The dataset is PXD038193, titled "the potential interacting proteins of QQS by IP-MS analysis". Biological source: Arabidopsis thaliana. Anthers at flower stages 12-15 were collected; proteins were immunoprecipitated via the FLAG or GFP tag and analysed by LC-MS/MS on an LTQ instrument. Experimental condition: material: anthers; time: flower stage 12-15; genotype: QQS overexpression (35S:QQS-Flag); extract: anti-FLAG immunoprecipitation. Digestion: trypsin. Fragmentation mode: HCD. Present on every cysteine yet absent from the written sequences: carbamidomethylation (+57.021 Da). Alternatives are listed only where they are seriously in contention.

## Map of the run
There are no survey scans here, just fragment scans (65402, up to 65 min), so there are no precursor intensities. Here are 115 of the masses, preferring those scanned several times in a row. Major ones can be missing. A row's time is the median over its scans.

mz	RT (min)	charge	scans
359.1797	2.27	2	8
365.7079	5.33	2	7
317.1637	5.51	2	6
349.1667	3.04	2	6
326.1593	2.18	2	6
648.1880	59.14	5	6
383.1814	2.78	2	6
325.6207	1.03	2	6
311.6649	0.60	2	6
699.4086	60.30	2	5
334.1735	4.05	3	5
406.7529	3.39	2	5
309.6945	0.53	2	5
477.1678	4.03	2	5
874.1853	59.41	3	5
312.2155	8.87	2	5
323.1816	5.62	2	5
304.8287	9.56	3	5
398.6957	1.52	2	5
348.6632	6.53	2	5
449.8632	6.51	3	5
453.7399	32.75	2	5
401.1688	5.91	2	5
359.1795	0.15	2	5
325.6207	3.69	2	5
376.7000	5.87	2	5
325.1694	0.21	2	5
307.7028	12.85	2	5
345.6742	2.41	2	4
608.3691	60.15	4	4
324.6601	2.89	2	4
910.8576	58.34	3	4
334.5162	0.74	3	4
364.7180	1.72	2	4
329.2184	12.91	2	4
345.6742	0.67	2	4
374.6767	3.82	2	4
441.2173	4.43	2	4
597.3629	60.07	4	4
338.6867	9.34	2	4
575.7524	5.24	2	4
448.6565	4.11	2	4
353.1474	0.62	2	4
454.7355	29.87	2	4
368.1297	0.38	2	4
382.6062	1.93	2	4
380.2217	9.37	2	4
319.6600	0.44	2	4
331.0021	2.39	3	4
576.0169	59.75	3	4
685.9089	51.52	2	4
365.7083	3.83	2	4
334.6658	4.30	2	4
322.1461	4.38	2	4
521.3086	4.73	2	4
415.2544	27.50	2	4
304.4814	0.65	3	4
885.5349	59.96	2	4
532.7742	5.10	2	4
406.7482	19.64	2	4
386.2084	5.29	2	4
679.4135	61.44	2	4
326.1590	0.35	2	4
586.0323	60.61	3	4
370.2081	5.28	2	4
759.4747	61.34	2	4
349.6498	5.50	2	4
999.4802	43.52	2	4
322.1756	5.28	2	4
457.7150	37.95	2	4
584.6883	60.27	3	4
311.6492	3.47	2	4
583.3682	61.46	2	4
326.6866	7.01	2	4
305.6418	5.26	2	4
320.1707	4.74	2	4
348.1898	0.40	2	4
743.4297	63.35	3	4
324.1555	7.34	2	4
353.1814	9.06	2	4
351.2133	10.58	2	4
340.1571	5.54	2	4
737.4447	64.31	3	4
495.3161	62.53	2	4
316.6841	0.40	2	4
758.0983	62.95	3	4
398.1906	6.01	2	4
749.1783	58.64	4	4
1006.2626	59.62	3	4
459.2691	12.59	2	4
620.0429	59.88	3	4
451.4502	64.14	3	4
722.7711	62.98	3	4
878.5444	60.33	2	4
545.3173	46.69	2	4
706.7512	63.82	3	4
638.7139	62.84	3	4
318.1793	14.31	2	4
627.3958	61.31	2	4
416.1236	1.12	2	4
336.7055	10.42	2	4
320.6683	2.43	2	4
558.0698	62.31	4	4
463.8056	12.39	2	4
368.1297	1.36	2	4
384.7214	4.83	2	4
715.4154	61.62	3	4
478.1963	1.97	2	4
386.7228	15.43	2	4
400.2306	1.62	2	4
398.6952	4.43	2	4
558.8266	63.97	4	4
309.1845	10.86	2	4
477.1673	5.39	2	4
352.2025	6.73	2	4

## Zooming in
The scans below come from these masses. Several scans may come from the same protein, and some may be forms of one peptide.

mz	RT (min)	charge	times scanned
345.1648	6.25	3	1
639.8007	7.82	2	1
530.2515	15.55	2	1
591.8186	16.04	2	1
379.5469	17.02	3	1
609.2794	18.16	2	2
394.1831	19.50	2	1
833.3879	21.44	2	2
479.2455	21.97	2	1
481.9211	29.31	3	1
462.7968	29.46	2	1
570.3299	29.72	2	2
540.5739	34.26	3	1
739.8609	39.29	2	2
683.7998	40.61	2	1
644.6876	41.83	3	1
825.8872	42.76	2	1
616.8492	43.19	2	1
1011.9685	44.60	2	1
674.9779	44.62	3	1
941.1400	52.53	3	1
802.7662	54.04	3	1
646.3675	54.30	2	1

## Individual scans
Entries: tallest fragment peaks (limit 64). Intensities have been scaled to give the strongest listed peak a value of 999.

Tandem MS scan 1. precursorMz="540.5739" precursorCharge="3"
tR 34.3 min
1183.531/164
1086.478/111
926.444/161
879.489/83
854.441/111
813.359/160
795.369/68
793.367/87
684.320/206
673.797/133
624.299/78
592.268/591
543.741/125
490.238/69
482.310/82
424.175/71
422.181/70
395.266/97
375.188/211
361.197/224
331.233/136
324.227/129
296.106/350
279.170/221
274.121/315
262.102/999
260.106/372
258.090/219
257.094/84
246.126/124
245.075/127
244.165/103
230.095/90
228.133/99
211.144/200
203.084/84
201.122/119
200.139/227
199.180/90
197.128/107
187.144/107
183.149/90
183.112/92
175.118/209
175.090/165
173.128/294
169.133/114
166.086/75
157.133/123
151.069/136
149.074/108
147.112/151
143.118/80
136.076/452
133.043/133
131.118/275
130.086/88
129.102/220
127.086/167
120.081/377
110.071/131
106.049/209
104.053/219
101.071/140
Peptide: ICYPCLEGHEWR
ID confidence: almost certain, 99%
Labelled peaks:
110.071: Imm-H
133.043: Imm-C(cam)
136.076: Imm-Y
175.118: y1
246.126: a2
274.121: b2
361.197: y2
490.238: y3
543.741: y8(2+)
592.268: y9(2+)
673.797: y10(2+)
684.320: y5
813.359: y6
926.444: y7
1086.478: y8
1183.531: y9

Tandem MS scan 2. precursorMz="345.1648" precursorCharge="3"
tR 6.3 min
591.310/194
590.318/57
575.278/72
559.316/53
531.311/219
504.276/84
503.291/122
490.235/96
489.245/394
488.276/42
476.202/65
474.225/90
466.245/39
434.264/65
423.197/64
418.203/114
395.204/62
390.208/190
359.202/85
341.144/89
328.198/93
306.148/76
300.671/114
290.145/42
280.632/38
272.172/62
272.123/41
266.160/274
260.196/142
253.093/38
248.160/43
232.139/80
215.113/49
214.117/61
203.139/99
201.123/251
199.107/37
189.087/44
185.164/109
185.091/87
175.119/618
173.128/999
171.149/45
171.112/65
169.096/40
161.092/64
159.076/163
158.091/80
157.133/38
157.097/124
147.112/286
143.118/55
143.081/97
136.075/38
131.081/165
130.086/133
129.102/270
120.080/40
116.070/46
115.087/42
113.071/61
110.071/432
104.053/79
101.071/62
Peptide: HDGIHDSPR
ID confidence: almost certain, 99%
Labelled peaks:
110.071: Imm-H
158.091: y1-17
175.119: y1
253.093: b2
272.172: y2
280.632: b5(2+)
306.148: y5(2+)
359.202: y3
395.204: a4
423.197: b4
474.225: y4

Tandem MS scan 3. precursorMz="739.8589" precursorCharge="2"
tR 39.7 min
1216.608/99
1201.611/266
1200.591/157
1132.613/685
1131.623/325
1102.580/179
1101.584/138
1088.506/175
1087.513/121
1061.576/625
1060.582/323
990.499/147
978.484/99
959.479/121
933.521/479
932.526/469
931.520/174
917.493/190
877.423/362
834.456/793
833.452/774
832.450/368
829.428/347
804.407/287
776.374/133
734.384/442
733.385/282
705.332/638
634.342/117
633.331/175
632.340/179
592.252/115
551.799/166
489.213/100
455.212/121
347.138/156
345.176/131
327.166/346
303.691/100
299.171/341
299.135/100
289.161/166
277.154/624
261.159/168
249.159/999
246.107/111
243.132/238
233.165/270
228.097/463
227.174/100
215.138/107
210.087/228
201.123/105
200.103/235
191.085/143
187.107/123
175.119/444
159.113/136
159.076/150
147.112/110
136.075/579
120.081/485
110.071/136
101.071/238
Peptide: SMQAAITAIEQCR
ID confidence: highly likely, 90%
Labelled peaks:
101.071: Imm-Q
175.119: y1
191.085: a2
347.138: b3
489.213: b5
592.252: y4
705.332: y5
776.374: y6
877.423: y7
990.499: y8

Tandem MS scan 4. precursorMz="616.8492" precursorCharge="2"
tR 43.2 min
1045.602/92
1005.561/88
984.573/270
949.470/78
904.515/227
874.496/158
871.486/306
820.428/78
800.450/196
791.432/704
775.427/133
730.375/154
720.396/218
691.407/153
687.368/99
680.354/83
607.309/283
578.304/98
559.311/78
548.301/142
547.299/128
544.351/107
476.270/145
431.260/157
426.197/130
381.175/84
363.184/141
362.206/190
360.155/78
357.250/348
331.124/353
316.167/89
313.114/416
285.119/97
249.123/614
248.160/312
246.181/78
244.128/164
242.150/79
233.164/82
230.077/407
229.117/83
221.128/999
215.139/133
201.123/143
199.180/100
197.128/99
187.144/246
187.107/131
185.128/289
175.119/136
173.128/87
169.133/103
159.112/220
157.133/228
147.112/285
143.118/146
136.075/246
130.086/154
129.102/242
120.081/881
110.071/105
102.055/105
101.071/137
Peptide: TFLALQSDPLK
ID confidence: almost certain, 99%
Labelled peaks:
101.071: Imm-Q
120.081: Imm-F
129.102: y1-18
130.086: y1-17
147.112: y1
221.128: a2
249.123: b2
357.250: y3
362.206: b3
559.311: y5
687.368: y6
800.450: y7
871.486: y8
984.573: y9
Likely interfering peptide: DNTIAIMLDTK, charge 2, m/z 617.82; its peaks: b2 230.077, y2 248.160, b3 331.124, y3 363.184, y4 476.270, y5 607.309, y6 720.396, y7 791.432, y8 904.515, y9 1005.561

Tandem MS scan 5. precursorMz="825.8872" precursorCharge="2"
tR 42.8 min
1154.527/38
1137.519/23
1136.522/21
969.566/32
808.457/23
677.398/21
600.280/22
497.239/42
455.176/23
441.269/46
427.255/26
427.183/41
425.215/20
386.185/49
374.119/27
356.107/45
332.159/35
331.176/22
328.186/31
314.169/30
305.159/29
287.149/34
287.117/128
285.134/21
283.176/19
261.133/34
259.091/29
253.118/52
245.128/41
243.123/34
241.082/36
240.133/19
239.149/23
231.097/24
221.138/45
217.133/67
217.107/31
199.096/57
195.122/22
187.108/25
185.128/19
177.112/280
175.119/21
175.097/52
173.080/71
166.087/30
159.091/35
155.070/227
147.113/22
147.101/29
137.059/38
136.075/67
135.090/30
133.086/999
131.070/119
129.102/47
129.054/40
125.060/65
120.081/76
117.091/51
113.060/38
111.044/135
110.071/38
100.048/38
Peptide: EEDVEKPVNNPFSF
ID confidence: highly likely, 85%
Close rivals: something else (less likely, 15%)
Labelled peaks:
120.081: Imm-F
166.087: y1
231.097: a2
241.082: b2-18
253.118: y2
259.091: b2
356.107: b3-18
374.119: b3
455.176: b4-18
497.239: y4
1136.522: b10-18
1137.519: b10-17
1154.527: b10

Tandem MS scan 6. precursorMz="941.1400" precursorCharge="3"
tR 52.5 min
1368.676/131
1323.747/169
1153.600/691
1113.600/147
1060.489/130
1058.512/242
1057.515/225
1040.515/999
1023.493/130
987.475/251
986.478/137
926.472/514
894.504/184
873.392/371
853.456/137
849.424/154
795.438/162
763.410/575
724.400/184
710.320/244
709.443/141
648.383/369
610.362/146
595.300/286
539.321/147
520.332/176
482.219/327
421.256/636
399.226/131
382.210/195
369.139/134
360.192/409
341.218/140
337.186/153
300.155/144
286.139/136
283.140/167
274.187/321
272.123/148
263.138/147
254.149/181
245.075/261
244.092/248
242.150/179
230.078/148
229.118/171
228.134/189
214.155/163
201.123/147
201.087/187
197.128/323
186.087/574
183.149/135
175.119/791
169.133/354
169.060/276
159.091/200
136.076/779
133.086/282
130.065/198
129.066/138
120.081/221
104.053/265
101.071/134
Peptide: GQPVGTLAAVDNTTDEVLNYDQVFVR
ID confidence: almost certain, 99%
Labelled peaks:
101.071: Imm-Q
120.081: Imm-F
136.076: Imm-Y
169.060: b2-17
169.133: internal-PV-28
175.119: y1
186.087: b2
197.128: internal-PV
201.123: internal-EV-28
228.134: internal-LN
229.118: internal-EV
230.078: internal-DN
242.150: internal-AAV
244.092: internal-DQ
245.075: internal-DE
254.149: internal-PVG
274.187: y2
283.140: b3
286.139: internal-AVD
382.210: b4
421.256: y3
539.321: internal-PVGTLA
648.383: y5
724.400: b8
763.410: y6
795.438: b9
894.504: b10
926.472: y7
1023.493: y8-17
1040.515: y8
1153.600: y9

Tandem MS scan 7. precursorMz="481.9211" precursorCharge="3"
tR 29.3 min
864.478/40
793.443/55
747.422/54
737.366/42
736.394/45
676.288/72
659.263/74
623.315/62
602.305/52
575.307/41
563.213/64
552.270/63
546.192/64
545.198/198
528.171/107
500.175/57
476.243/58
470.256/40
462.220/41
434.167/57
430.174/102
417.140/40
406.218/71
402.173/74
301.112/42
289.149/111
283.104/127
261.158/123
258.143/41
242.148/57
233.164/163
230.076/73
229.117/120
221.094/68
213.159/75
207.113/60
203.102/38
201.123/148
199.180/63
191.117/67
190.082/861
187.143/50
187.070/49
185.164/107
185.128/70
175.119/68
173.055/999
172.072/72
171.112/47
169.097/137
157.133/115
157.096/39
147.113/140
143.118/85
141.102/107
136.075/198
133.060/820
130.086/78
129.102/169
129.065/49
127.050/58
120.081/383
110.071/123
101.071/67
Peptide: AGLVYEHVLGEEK
ID confidence: highly likely, 90%
Labelled peaks:
101.071: a2
110.071: Imm-H
129.065: b2
129.102: y1-18
130.086: y1-17
136.075: Imm-Y
147.113: y1
203.102: y3(2+)
242.148: b3
258.143: y2-18
406.218: y7(2+)
462.220: y4
476.243: precursor-17(3+)
552.270: y9(2+)
575.307: y5

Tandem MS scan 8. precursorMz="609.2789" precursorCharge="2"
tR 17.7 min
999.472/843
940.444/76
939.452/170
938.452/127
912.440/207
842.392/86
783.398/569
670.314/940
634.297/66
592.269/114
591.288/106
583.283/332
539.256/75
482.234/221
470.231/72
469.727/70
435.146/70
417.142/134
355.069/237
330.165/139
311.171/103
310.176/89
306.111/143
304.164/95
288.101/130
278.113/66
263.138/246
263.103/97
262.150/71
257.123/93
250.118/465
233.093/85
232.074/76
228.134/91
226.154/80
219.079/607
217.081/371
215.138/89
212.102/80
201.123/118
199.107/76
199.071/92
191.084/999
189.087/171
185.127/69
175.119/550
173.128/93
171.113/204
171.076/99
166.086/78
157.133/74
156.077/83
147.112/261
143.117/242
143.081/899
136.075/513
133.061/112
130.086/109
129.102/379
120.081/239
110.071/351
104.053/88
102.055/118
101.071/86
Peptide: SMSELSTGYSR
ID confidence: almost certain, 99%
Labelled peaks:
102.055: Imm-E
104.053: Imm-M
136.075: Imm-Y
171.076: internal-ST-18
173.128: internal-LS-28
175.119: y1
189.087: internal-ST
191.084: a2
199.071: internal-SE-18
201.123: internal-LS
217.081: internal-SE
219.079: b2
262.150: y2
278.113: a3
288.101: b3-18
306.111: b3
330.165: internal-SEL
417.142: b4-18
482.234: y4
583.283: y5
670.314: y6
783.398: y7
912.440: y8
999.472: y9

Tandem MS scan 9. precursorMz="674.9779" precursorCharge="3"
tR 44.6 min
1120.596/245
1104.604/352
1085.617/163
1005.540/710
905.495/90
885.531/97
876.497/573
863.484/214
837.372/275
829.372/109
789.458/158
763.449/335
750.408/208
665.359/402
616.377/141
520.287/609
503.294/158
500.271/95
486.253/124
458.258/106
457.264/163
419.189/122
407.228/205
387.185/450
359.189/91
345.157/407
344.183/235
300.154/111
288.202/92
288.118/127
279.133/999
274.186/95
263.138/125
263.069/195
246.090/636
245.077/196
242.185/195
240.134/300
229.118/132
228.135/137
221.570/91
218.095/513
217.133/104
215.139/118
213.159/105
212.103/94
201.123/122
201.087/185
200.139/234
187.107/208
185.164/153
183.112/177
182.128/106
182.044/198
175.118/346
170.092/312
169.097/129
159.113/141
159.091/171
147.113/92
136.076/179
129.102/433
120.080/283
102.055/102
Peptide: IVEGDAEDLPFPTDYADR
ID confidence: about even, 60%
Close rivals: something else (about even, 40%)
Labelled peaks:
102.055: Imm-E
120.080: Imm-F
136.076: Imm-Y
175.118: y1
185.164: a2
213.159: b2
419.189: y7(2+)
837.372: y7
Likely interfering peptide: QVDEIFIQSIR, charge 2, m/z 674.37; its peaks: b2 228.135, y2 288.202, y4 503.294, y5 616.377, y6 763.449, y9 1120.596

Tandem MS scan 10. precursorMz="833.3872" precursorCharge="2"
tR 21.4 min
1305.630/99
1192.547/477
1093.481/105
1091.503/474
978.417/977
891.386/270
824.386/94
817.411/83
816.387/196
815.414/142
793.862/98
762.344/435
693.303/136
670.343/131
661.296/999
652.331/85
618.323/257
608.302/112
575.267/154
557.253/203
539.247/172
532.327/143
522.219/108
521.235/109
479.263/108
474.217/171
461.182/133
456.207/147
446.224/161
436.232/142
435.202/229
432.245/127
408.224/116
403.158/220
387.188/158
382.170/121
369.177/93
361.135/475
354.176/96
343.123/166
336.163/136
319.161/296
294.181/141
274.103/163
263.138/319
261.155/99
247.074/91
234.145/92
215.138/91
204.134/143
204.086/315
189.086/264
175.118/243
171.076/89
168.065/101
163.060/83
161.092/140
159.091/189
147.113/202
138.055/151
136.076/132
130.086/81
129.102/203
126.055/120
Peptide: STGDLTLSETPECQK
ID confidence: almost certain, 99%
Labelled peaks:
129.102: y1-18
130.086: y1-17
147.113: y1
161.092: a2
171.076: b2-18
189.086: b2
215.138: internal-LT
274.103: internal-TGD
343.123: b4-18
361.135: b4
387.188: internal-TGDL
435.202: y3
446.224: a5
456.207: b5-18
474.217: b5
557.253: b6-18
575.267: b6
661.296: y5
670.343: b7-18
762.344: y6
824.386: precursor-18(2+)
891.386: y7
978.417: y8
1091.503: y9
1192.547: y10
1305.630: y11

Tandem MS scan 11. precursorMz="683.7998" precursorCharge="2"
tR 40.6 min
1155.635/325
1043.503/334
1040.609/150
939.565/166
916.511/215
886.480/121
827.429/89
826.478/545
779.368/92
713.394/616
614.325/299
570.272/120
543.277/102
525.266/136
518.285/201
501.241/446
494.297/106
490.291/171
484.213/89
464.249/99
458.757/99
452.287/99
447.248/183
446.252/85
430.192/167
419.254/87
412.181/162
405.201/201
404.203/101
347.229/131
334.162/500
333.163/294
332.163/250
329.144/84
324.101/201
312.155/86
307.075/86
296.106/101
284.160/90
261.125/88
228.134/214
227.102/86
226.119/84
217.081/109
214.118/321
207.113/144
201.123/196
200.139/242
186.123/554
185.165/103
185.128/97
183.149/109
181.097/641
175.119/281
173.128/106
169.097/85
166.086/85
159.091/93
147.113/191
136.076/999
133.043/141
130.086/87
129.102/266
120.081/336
Peptide: YCSEDAFFSIK
ID confidence: almost certain, 99%
Labelled peaks:
120.081: Imm-F
129.102: y1-18
130.086: y1-17
133.043: Imm-C(cam)
136.076: Imm-Y
147.113: y1
296.106: a2
324.101: b2
347.229: y3
494.297: y4
827.429: y7
1043.503: y9

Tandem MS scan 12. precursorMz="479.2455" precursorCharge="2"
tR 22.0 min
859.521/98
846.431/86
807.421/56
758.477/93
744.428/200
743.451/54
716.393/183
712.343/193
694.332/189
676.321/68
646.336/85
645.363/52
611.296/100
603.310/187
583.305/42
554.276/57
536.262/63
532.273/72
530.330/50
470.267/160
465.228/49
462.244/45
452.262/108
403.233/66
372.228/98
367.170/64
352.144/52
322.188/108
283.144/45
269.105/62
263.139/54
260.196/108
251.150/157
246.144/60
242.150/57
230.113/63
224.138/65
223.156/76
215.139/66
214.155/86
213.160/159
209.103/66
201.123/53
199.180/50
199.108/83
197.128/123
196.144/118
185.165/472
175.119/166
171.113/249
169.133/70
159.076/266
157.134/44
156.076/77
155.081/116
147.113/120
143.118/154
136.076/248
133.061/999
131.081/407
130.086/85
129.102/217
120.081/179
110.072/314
Peptide: SAALHMTIN
ID confidence: almost certain, 98%
Labelled peaks:
110.072: Imm-H
131.081: a2
133.061: y1
159.076: b2
230.113: b3
246.144: y2
322.188: internal-ALH
462.244: b5-18
583.305: a6
611.296: b6
694.332: b7-18
712.343: b7
807.421: b8-18

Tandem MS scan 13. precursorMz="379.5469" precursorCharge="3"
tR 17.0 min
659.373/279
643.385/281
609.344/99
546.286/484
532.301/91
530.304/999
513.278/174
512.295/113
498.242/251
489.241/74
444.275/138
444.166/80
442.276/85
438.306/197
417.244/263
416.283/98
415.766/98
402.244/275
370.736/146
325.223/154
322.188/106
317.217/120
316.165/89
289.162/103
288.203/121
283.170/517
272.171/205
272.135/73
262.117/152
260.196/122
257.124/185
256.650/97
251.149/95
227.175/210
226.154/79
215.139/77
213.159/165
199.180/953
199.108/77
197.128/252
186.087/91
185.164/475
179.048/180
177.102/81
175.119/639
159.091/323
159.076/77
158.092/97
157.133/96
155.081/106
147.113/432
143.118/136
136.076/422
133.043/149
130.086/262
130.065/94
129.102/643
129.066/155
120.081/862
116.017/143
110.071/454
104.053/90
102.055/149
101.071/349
Peptide: KPVIAAIHGAC
ID confidence: highly likely, 90%
Labelled peaks:
110.071: Imm-H
133.043: Imm-C(cam)
179.048: y1
226.154: b2
325.223: b3
415.766: b8(2+)
438.306: b4
444.166: y4
444.275: b9(2+)

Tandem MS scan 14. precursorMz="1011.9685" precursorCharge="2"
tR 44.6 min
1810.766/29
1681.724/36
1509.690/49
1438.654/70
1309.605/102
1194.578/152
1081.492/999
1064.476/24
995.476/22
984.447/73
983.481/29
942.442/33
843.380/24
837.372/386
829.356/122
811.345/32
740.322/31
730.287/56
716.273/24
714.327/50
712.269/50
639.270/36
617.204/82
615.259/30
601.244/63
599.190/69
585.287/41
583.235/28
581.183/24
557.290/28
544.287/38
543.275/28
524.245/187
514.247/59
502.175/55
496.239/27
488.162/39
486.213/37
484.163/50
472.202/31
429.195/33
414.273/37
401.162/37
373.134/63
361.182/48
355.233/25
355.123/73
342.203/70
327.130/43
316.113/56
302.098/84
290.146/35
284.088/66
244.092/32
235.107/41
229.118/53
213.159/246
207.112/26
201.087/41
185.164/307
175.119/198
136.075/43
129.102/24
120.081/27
Peptide: IVEGDAEDLPFPTDYADR
ID confidence: almost certain, 99%
Labelled peaks:
120.081: Imm-F
136.075: Imm-Y
175.119: y1
185.164: a2
201.087: internal-AE
207.112: internal-YA-28
213.159: b2
229.118: internal-VE
235.107: internal-YA
244.092: internal-GDA
284.088: internal-EGD-18
290.146: y2
302.098: internal-EGD
316.113: internal-DAE
342.203: b3
361.182: y3
373.134: internal-EGDA
429.195: internal-AEDL
496.239: b5-18
514.247: b5
524.245: y4
557.290: a6
585.287: b6
639.270: y5
714.327: b7
740.322: y6
811.345: b8-18
829.356: b8
837.372: y7
942.442: b9
984.447: y8
1064.476: y9-17
1081.492: y9
1194.578: y10
1309.605: y11
1438.654: y12
1509.690: y13
1681.724: y15
1810.766: y16

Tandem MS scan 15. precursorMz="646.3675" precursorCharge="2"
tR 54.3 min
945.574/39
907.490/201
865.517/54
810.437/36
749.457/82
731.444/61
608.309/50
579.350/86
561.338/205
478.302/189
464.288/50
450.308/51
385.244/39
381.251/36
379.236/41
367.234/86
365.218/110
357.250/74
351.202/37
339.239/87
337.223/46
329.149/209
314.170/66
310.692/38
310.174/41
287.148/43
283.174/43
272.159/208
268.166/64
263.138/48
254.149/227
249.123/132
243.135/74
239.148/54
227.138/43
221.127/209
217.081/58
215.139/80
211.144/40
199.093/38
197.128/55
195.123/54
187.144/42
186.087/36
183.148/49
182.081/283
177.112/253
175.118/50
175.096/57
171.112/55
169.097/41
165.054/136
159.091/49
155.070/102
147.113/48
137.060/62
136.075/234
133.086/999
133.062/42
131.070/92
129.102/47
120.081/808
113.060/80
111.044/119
Peptide: LGTLPPGLITFY
ID confidence: highly likely, 95%
Labelled peaks:
120.081: Imm-F
136.075: Imm-Y
171.112: b2
182.081: y1
183.148: internal-LP-28
187.144: internal-TL-28
197.128: internal-TL-18
211.144: internal-LP
215.139: internal-TL
221.127: internal-TF-28
249.123: internal-TF
254.149: b3-18
268.166: internal-PGL
272.159: b3
329.149: y2
357.250: a4
365.218: internal-LPPG
367.234: b4-18
381.251: internal-PGLI
385.244: b4
464.288: b5-18
478.302: internal-PPGLI
561.338: b6-18
579.350: b6
731.444: b8-18
749.457: b8
810.437: y7
907.490: y8
945.574: b10-18

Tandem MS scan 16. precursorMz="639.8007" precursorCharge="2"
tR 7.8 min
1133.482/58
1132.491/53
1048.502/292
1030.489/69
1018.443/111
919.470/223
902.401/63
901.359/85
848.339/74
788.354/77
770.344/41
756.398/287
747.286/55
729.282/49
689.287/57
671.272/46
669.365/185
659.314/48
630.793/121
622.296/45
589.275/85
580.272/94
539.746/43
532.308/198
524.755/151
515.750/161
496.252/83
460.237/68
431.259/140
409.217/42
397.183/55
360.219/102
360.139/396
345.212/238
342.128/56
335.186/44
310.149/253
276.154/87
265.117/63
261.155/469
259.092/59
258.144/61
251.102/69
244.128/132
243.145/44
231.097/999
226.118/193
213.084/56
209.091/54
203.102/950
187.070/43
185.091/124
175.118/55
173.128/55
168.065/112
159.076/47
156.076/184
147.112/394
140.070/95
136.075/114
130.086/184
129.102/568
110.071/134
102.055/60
Peptide: TEEYSHTAVNK
ID confidence: almost certain, 99%
Labelled peaks:
102.055: Imm-E
110.071: Imm-H
129.102: y1-18
130.086: y1-17
136.075: Imm-Y
147.112: y1
203.102: a2
213.084: b2-18
231.097: b2
243.145: y2-18
244.128: y2-17
251.102: internal-YS
258.144: y5-17(2+)
259.092: internal-EE
261.155: y2
310.149: internal-HTA
335.186: y6(2+)
342.128: b3-18
360.139: b3
360.219: y3
397.183: internal-SHTA
409.217: internal-HTAV
431.259: y4
460.237: y8(2+)
515.750: y9-18(2+)
524.755: y9(2+)
532.308: y5
580.272: y10-18(2+)
589.275: y10(2+)
630.793: precursor-18(2+)
669.365: y6
729.282: b6-18
747.286: b6
756.398: y7
848.339: b7
901.359: b8-18
1018.443: b9
1030.489: y9-18
1048.502: y9
1132.491: b10

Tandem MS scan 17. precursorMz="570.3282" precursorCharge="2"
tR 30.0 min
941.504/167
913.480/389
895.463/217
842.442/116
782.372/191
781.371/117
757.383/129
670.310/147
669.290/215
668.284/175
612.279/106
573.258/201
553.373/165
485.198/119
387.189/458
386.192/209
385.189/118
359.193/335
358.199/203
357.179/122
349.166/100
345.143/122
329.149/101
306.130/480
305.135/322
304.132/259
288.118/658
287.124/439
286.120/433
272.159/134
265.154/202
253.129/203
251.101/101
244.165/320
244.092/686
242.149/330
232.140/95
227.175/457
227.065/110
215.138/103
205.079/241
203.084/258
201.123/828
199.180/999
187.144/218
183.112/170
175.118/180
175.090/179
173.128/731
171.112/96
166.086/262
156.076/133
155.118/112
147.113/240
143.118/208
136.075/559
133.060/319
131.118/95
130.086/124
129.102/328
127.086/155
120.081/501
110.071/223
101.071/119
Peptide: LIACEPVLPK
ID confidence: almost certain, 99%
Labelled peaks:
129.102: y1-18
130.086: y1-17
147.113: y1
199.180: a2
227.175: b2
244.165: y2
553.373: y5
842.442: y7
895.463: y8-18
913.480: y8

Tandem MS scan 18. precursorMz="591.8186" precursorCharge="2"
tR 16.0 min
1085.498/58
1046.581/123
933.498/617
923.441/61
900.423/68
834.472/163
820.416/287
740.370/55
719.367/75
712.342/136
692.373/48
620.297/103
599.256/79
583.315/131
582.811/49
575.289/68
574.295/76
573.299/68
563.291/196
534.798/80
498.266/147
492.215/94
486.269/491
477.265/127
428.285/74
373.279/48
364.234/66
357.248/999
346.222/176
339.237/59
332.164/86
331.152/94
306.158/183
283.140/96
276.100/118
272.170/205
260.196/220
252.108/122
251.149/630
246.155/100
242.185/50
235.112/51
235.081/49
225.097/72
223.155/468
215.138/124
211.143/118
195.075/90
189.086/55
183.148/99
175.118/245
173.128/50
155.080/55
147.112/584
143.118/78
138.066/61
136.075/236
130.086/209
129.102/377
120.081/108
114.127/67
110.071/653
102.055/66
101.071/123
Peptide: NPHSCTILIK
ID confidence: almost certain, 99%
Labelled peaks:
110.071: Imm-H
129.102: y1-18
130.086: y1-17
147.112: y1
195.075: b2-17
242.185: y2-18
260.196: y2
331.152: b3-18
373.279: y3
477.265: y8-18(2+)
486.269: y8(2+)
534.798: y9(2+)
582.811: precursor-18(2+)
834.472: y7
923.441: b8

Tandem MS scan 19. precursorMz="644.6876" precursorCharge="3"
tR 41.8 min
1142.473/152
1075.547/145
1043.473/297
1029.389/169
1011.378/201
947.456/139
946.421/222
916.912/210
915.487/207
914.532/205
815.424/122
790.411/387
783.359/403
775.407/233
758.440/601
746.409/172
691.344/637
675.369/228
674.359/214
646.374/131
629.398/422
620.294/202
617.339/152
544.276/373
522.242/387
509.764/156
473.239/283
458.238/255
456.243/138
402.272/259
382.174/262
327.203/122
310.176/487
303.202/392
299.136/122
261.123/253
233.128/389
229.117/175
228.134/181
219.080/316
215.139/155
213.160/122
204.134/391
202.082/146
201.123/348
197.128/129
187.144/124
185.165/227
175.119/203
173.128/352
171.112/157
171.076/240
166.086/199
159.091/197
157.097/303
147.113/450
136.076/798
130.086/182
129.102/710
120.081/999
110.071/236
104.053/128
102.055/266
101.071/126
Peptide: TPVYTIASNAGVEGAVVVGK
ID confidence: almost certain, 98%
Labelled peaks:
102.055: Imm-E
129.102: y1-18
130.086: y1-17
136.076: Imm-Y
147.113: y1
171.112: a2
204.134: y2
228.134: internal-AGV
303.202: y3
327.203: internal-GAVV
402.272: y4
544.276: b5-18
629.398: y7
675.369: b6
746.409: b7
758.440: y8
815.424: b8-18
914.532: y10
1075.547: b11

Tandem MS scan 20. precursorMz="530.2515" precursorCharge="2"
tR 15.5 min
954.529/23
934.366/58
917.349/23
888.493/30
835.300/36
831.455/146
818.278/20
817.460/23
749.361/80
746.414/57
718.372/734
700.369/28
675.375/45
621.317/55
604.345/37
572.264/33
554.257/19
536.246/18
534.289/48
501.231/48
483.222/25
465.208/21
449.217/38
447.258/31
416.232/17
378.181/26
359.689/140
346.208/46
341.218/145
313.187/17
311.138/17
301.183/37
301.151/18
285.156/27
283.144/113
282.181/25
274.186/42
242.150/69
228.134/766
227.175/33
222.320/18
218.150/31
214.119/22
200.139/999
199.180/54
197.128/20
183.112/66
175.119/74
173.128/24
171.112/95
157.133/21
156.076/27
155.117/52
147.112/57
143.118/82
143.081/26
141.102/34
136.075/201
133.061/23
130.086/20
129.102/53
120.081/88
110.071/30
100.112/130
Peptide: YFSNVACAK
ID confidence: highly likely, 90%
Labelled peaks:
120.081: Imm-F
129.102: y1-18
130.086: y1-17
136.075: Imm-Y
147.112: y1
200.139: y2-18
218.150: y2
283.144: a2
311.138: b2
378.181: y3
449.217: y4
749.361: y7

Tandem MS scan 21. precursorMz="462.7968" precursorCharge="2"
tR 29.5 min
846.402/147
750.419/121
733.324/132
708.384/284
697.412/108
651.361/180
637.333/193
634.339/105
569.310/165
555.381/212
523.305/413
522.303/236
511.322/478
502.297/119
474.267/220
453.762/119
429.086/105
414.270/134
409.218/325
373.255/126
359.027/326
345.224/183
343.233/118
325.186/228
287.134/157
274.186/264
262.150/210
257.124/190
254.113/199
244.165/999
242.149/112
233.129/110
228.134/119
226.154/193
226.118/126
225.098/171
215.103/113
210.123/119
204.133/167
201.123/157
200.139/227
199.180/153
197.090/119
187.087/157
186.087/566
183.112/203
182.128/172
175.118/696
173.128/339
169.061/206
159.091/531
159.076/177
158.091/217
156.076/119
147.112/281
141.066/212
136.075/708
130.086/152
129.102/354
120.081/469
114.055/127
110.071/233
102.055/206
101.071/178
Peptide: ANALLVVPK
ID confidence: almost certain, 99%
Labelled peaks:
129.102: y1-18
130.086: y1-17
147.112: y1
158.091: a2
169.061: b2-17
186.087: b2
226.154: y2-18
244.165: y2
257.124: b3
343.233: y3
555.381: y5

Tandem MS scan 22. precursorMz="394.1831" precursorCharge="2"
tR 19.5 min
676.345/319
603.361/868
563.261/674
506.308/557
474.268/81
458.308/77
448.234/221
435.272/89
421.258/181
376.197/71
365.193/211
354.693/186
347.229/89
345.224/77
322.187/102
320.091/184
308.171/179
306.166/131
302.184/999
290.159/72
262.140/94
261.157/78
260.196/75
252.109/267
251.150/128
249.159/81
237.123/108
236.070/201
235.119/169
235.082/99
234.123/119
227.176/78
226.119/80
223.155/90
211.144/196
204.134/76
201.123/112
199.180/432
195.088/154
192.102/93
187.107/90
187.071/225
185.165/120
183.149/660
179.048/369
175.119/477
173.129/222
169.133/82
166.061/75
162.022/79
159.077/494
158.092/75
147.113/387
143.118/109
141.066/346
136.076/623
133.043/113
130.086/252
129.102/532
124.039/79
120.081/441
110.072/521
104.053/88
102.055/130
Peptide: HGLIMGC
ID confidence: about even, 60%
Close rivals: something else (about even, 40%)
Labelled peaks:
104.053: Imm-M
110.072: Imm-H
133.043: Imm-C(cam)
179.048: y1
195.088: b2
236.070: y2
290.159: b3-18
308.171: b3
421.258: b4

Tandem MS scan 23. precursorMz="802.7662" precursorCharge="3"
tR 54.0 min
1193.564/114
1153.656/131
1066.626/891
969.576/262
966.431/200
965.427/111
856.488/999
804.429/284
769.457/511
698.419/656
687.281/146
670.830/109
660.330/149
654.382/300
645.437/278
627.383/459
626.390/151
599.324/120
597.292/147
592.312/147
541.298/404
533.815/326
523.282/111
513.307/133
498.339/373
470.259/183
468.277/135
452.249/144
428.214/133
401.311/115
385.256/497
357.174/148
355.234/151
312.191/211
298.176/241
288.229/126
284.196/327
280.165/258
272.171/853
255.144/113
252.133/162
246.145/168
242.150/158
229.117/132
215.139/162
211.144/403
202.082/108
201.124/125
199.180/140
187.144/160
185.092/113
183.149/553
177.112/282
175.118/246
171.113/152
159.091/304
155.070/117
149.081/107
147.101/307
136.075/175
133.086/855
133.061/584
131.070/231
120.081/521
Peptide: LGIADAIWNGGANSPLSAAEILPR
ID confidence: almost certain, 99%
Labelled peaks:
159.091: Imm-W
171.113: b2
175.118: y1
183.149: internal-PL-28
185.092: internal-SP
201.124: internal-LS
202.082: internal-NS
211.144: internal-PL
242.150: internal-GIA
255.144: y2-17
272.171: y2
280.165: internal-SPL-18
284.196: b3
298.176: internal-SPL
355.234: b4
357.174: internal-GIAD
385.256: y3
452.249: b5-18
470.259: b5
498.339: y4
523.282: b6-18
533.815: y10(2+)
541.298: b6
626.390: a7
627.383: y5
654.382: b7
698.419: y6
769.457: y7
856.488: y8
969.576: y9
1066.626: y10
1153.656: y11

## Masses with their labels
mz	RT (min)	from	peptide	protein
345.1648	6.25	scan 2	HDGIHDSPR	CINV1
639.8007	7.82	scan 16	TEEYSHTAVNK	CINV1 (or a close relative)
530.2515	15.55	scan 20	YFSNVACAK	At4g13360
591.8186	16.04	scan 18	NPHSCTILIK	CCT6A
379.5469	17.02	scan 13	KPVIAAIHGAC	DCI1
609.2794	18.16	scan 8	SMSELSTGYSR	CINV1
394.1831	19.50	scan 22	HGLIMGC (uncertain)	VTE3, if the peptide is right
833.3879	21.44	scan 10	STGDLTLSETPECQK	CINV1
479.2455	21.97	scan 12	SAALHMTIN	CCT6A (or a close relative)
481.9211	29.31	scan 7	AGLVYEHVLGEEK	CCT6A (or a close relative)
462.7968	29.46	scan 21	ANALLVVPK	CCT6A (or a close relative)
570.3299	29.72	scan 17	LIACEPVLPK	NANMT1
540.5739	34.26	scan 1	ICYPCLEGHEWR	CINV1
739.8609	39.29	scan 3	SMQAAITAIEQCR	DCI1
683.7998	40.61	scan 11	YCSEDAFFSIK	DCI1
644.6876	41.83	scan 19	TPVYTIASNAGVEGAVVVGK	At2g33210
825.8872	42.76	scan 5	EEDVEKPVNNPFSF	VTE3
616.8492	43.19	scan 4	TFLALQSDPLK	GAUT9
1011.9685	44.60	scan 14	IVEGDAEDLPFPTDYADR	VTE3
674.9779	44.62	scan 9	IVEGDAEDLPFPTDYADR (uncertain)	VTE3, if the peptide is right
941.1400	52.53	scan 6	GQPVGTLAAVDNTTDEVLNYDQVFVR	CINV1
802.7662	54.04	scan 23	LGIADAIWNGGANSPLSAAEILPR	NANMT1
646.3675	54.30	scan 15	LGTLPPGLITFY	GAUT9 (or a close relative)

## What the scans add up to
- Scans 1, 2, 6, 8, 10 and 16: 6 peptides of Alkaline/neutral invertase CINV1 (CINV1, Q9LQF2). These scans cover residues 44-63, 101-126, 219-233, 333-343 and 420-431 of its 551 residues. 1 of the peptides could also come from a close relative.
- Scans 3, 11 and 13: 3 peptides of Delta(3,5)-Delta(2,4)-dienoyl-CoA isomerase, peroxisomal (DCI1, Q9FHR8). These scans cover residues 102-125 and 140-150 of its 278 residues.
- Scans 4 and 15: 2 peptides of Probable galacturonosyltransferase 9 (GAUT9, Q9FWA4). These scans cover residues 70-80 and 479-490 of its 561 residues. 1 of the peptides could also come from a close relative.
- Scans 5 and 14: 2 peptides of 2-methyl-6-phytyl-1,4-hydroquinone methyltransferase, chloroplastic (VTE3, Q9LY74). These scans cover residues 161-178 and 291-304 of its 338 residues. Scans 9 and 22 may belong here too.
- Scans 7, 12, 18 and 21: 4 peptides of T-complex protein 1 subunit zeta 1 (CCT6A, Q9M888). These scans cover residues 16-24, 350-362, 371-380 and 445-453 of its 535 residues. 3 of the peptides could also come from a close relative.
- Scans 17 and 23: 2 peptides of Nicotinate N-methyltransferase 1 (NANMT1, Q9SCP7). These scans cover residues 35-58 and 288-297 of its 359 residues.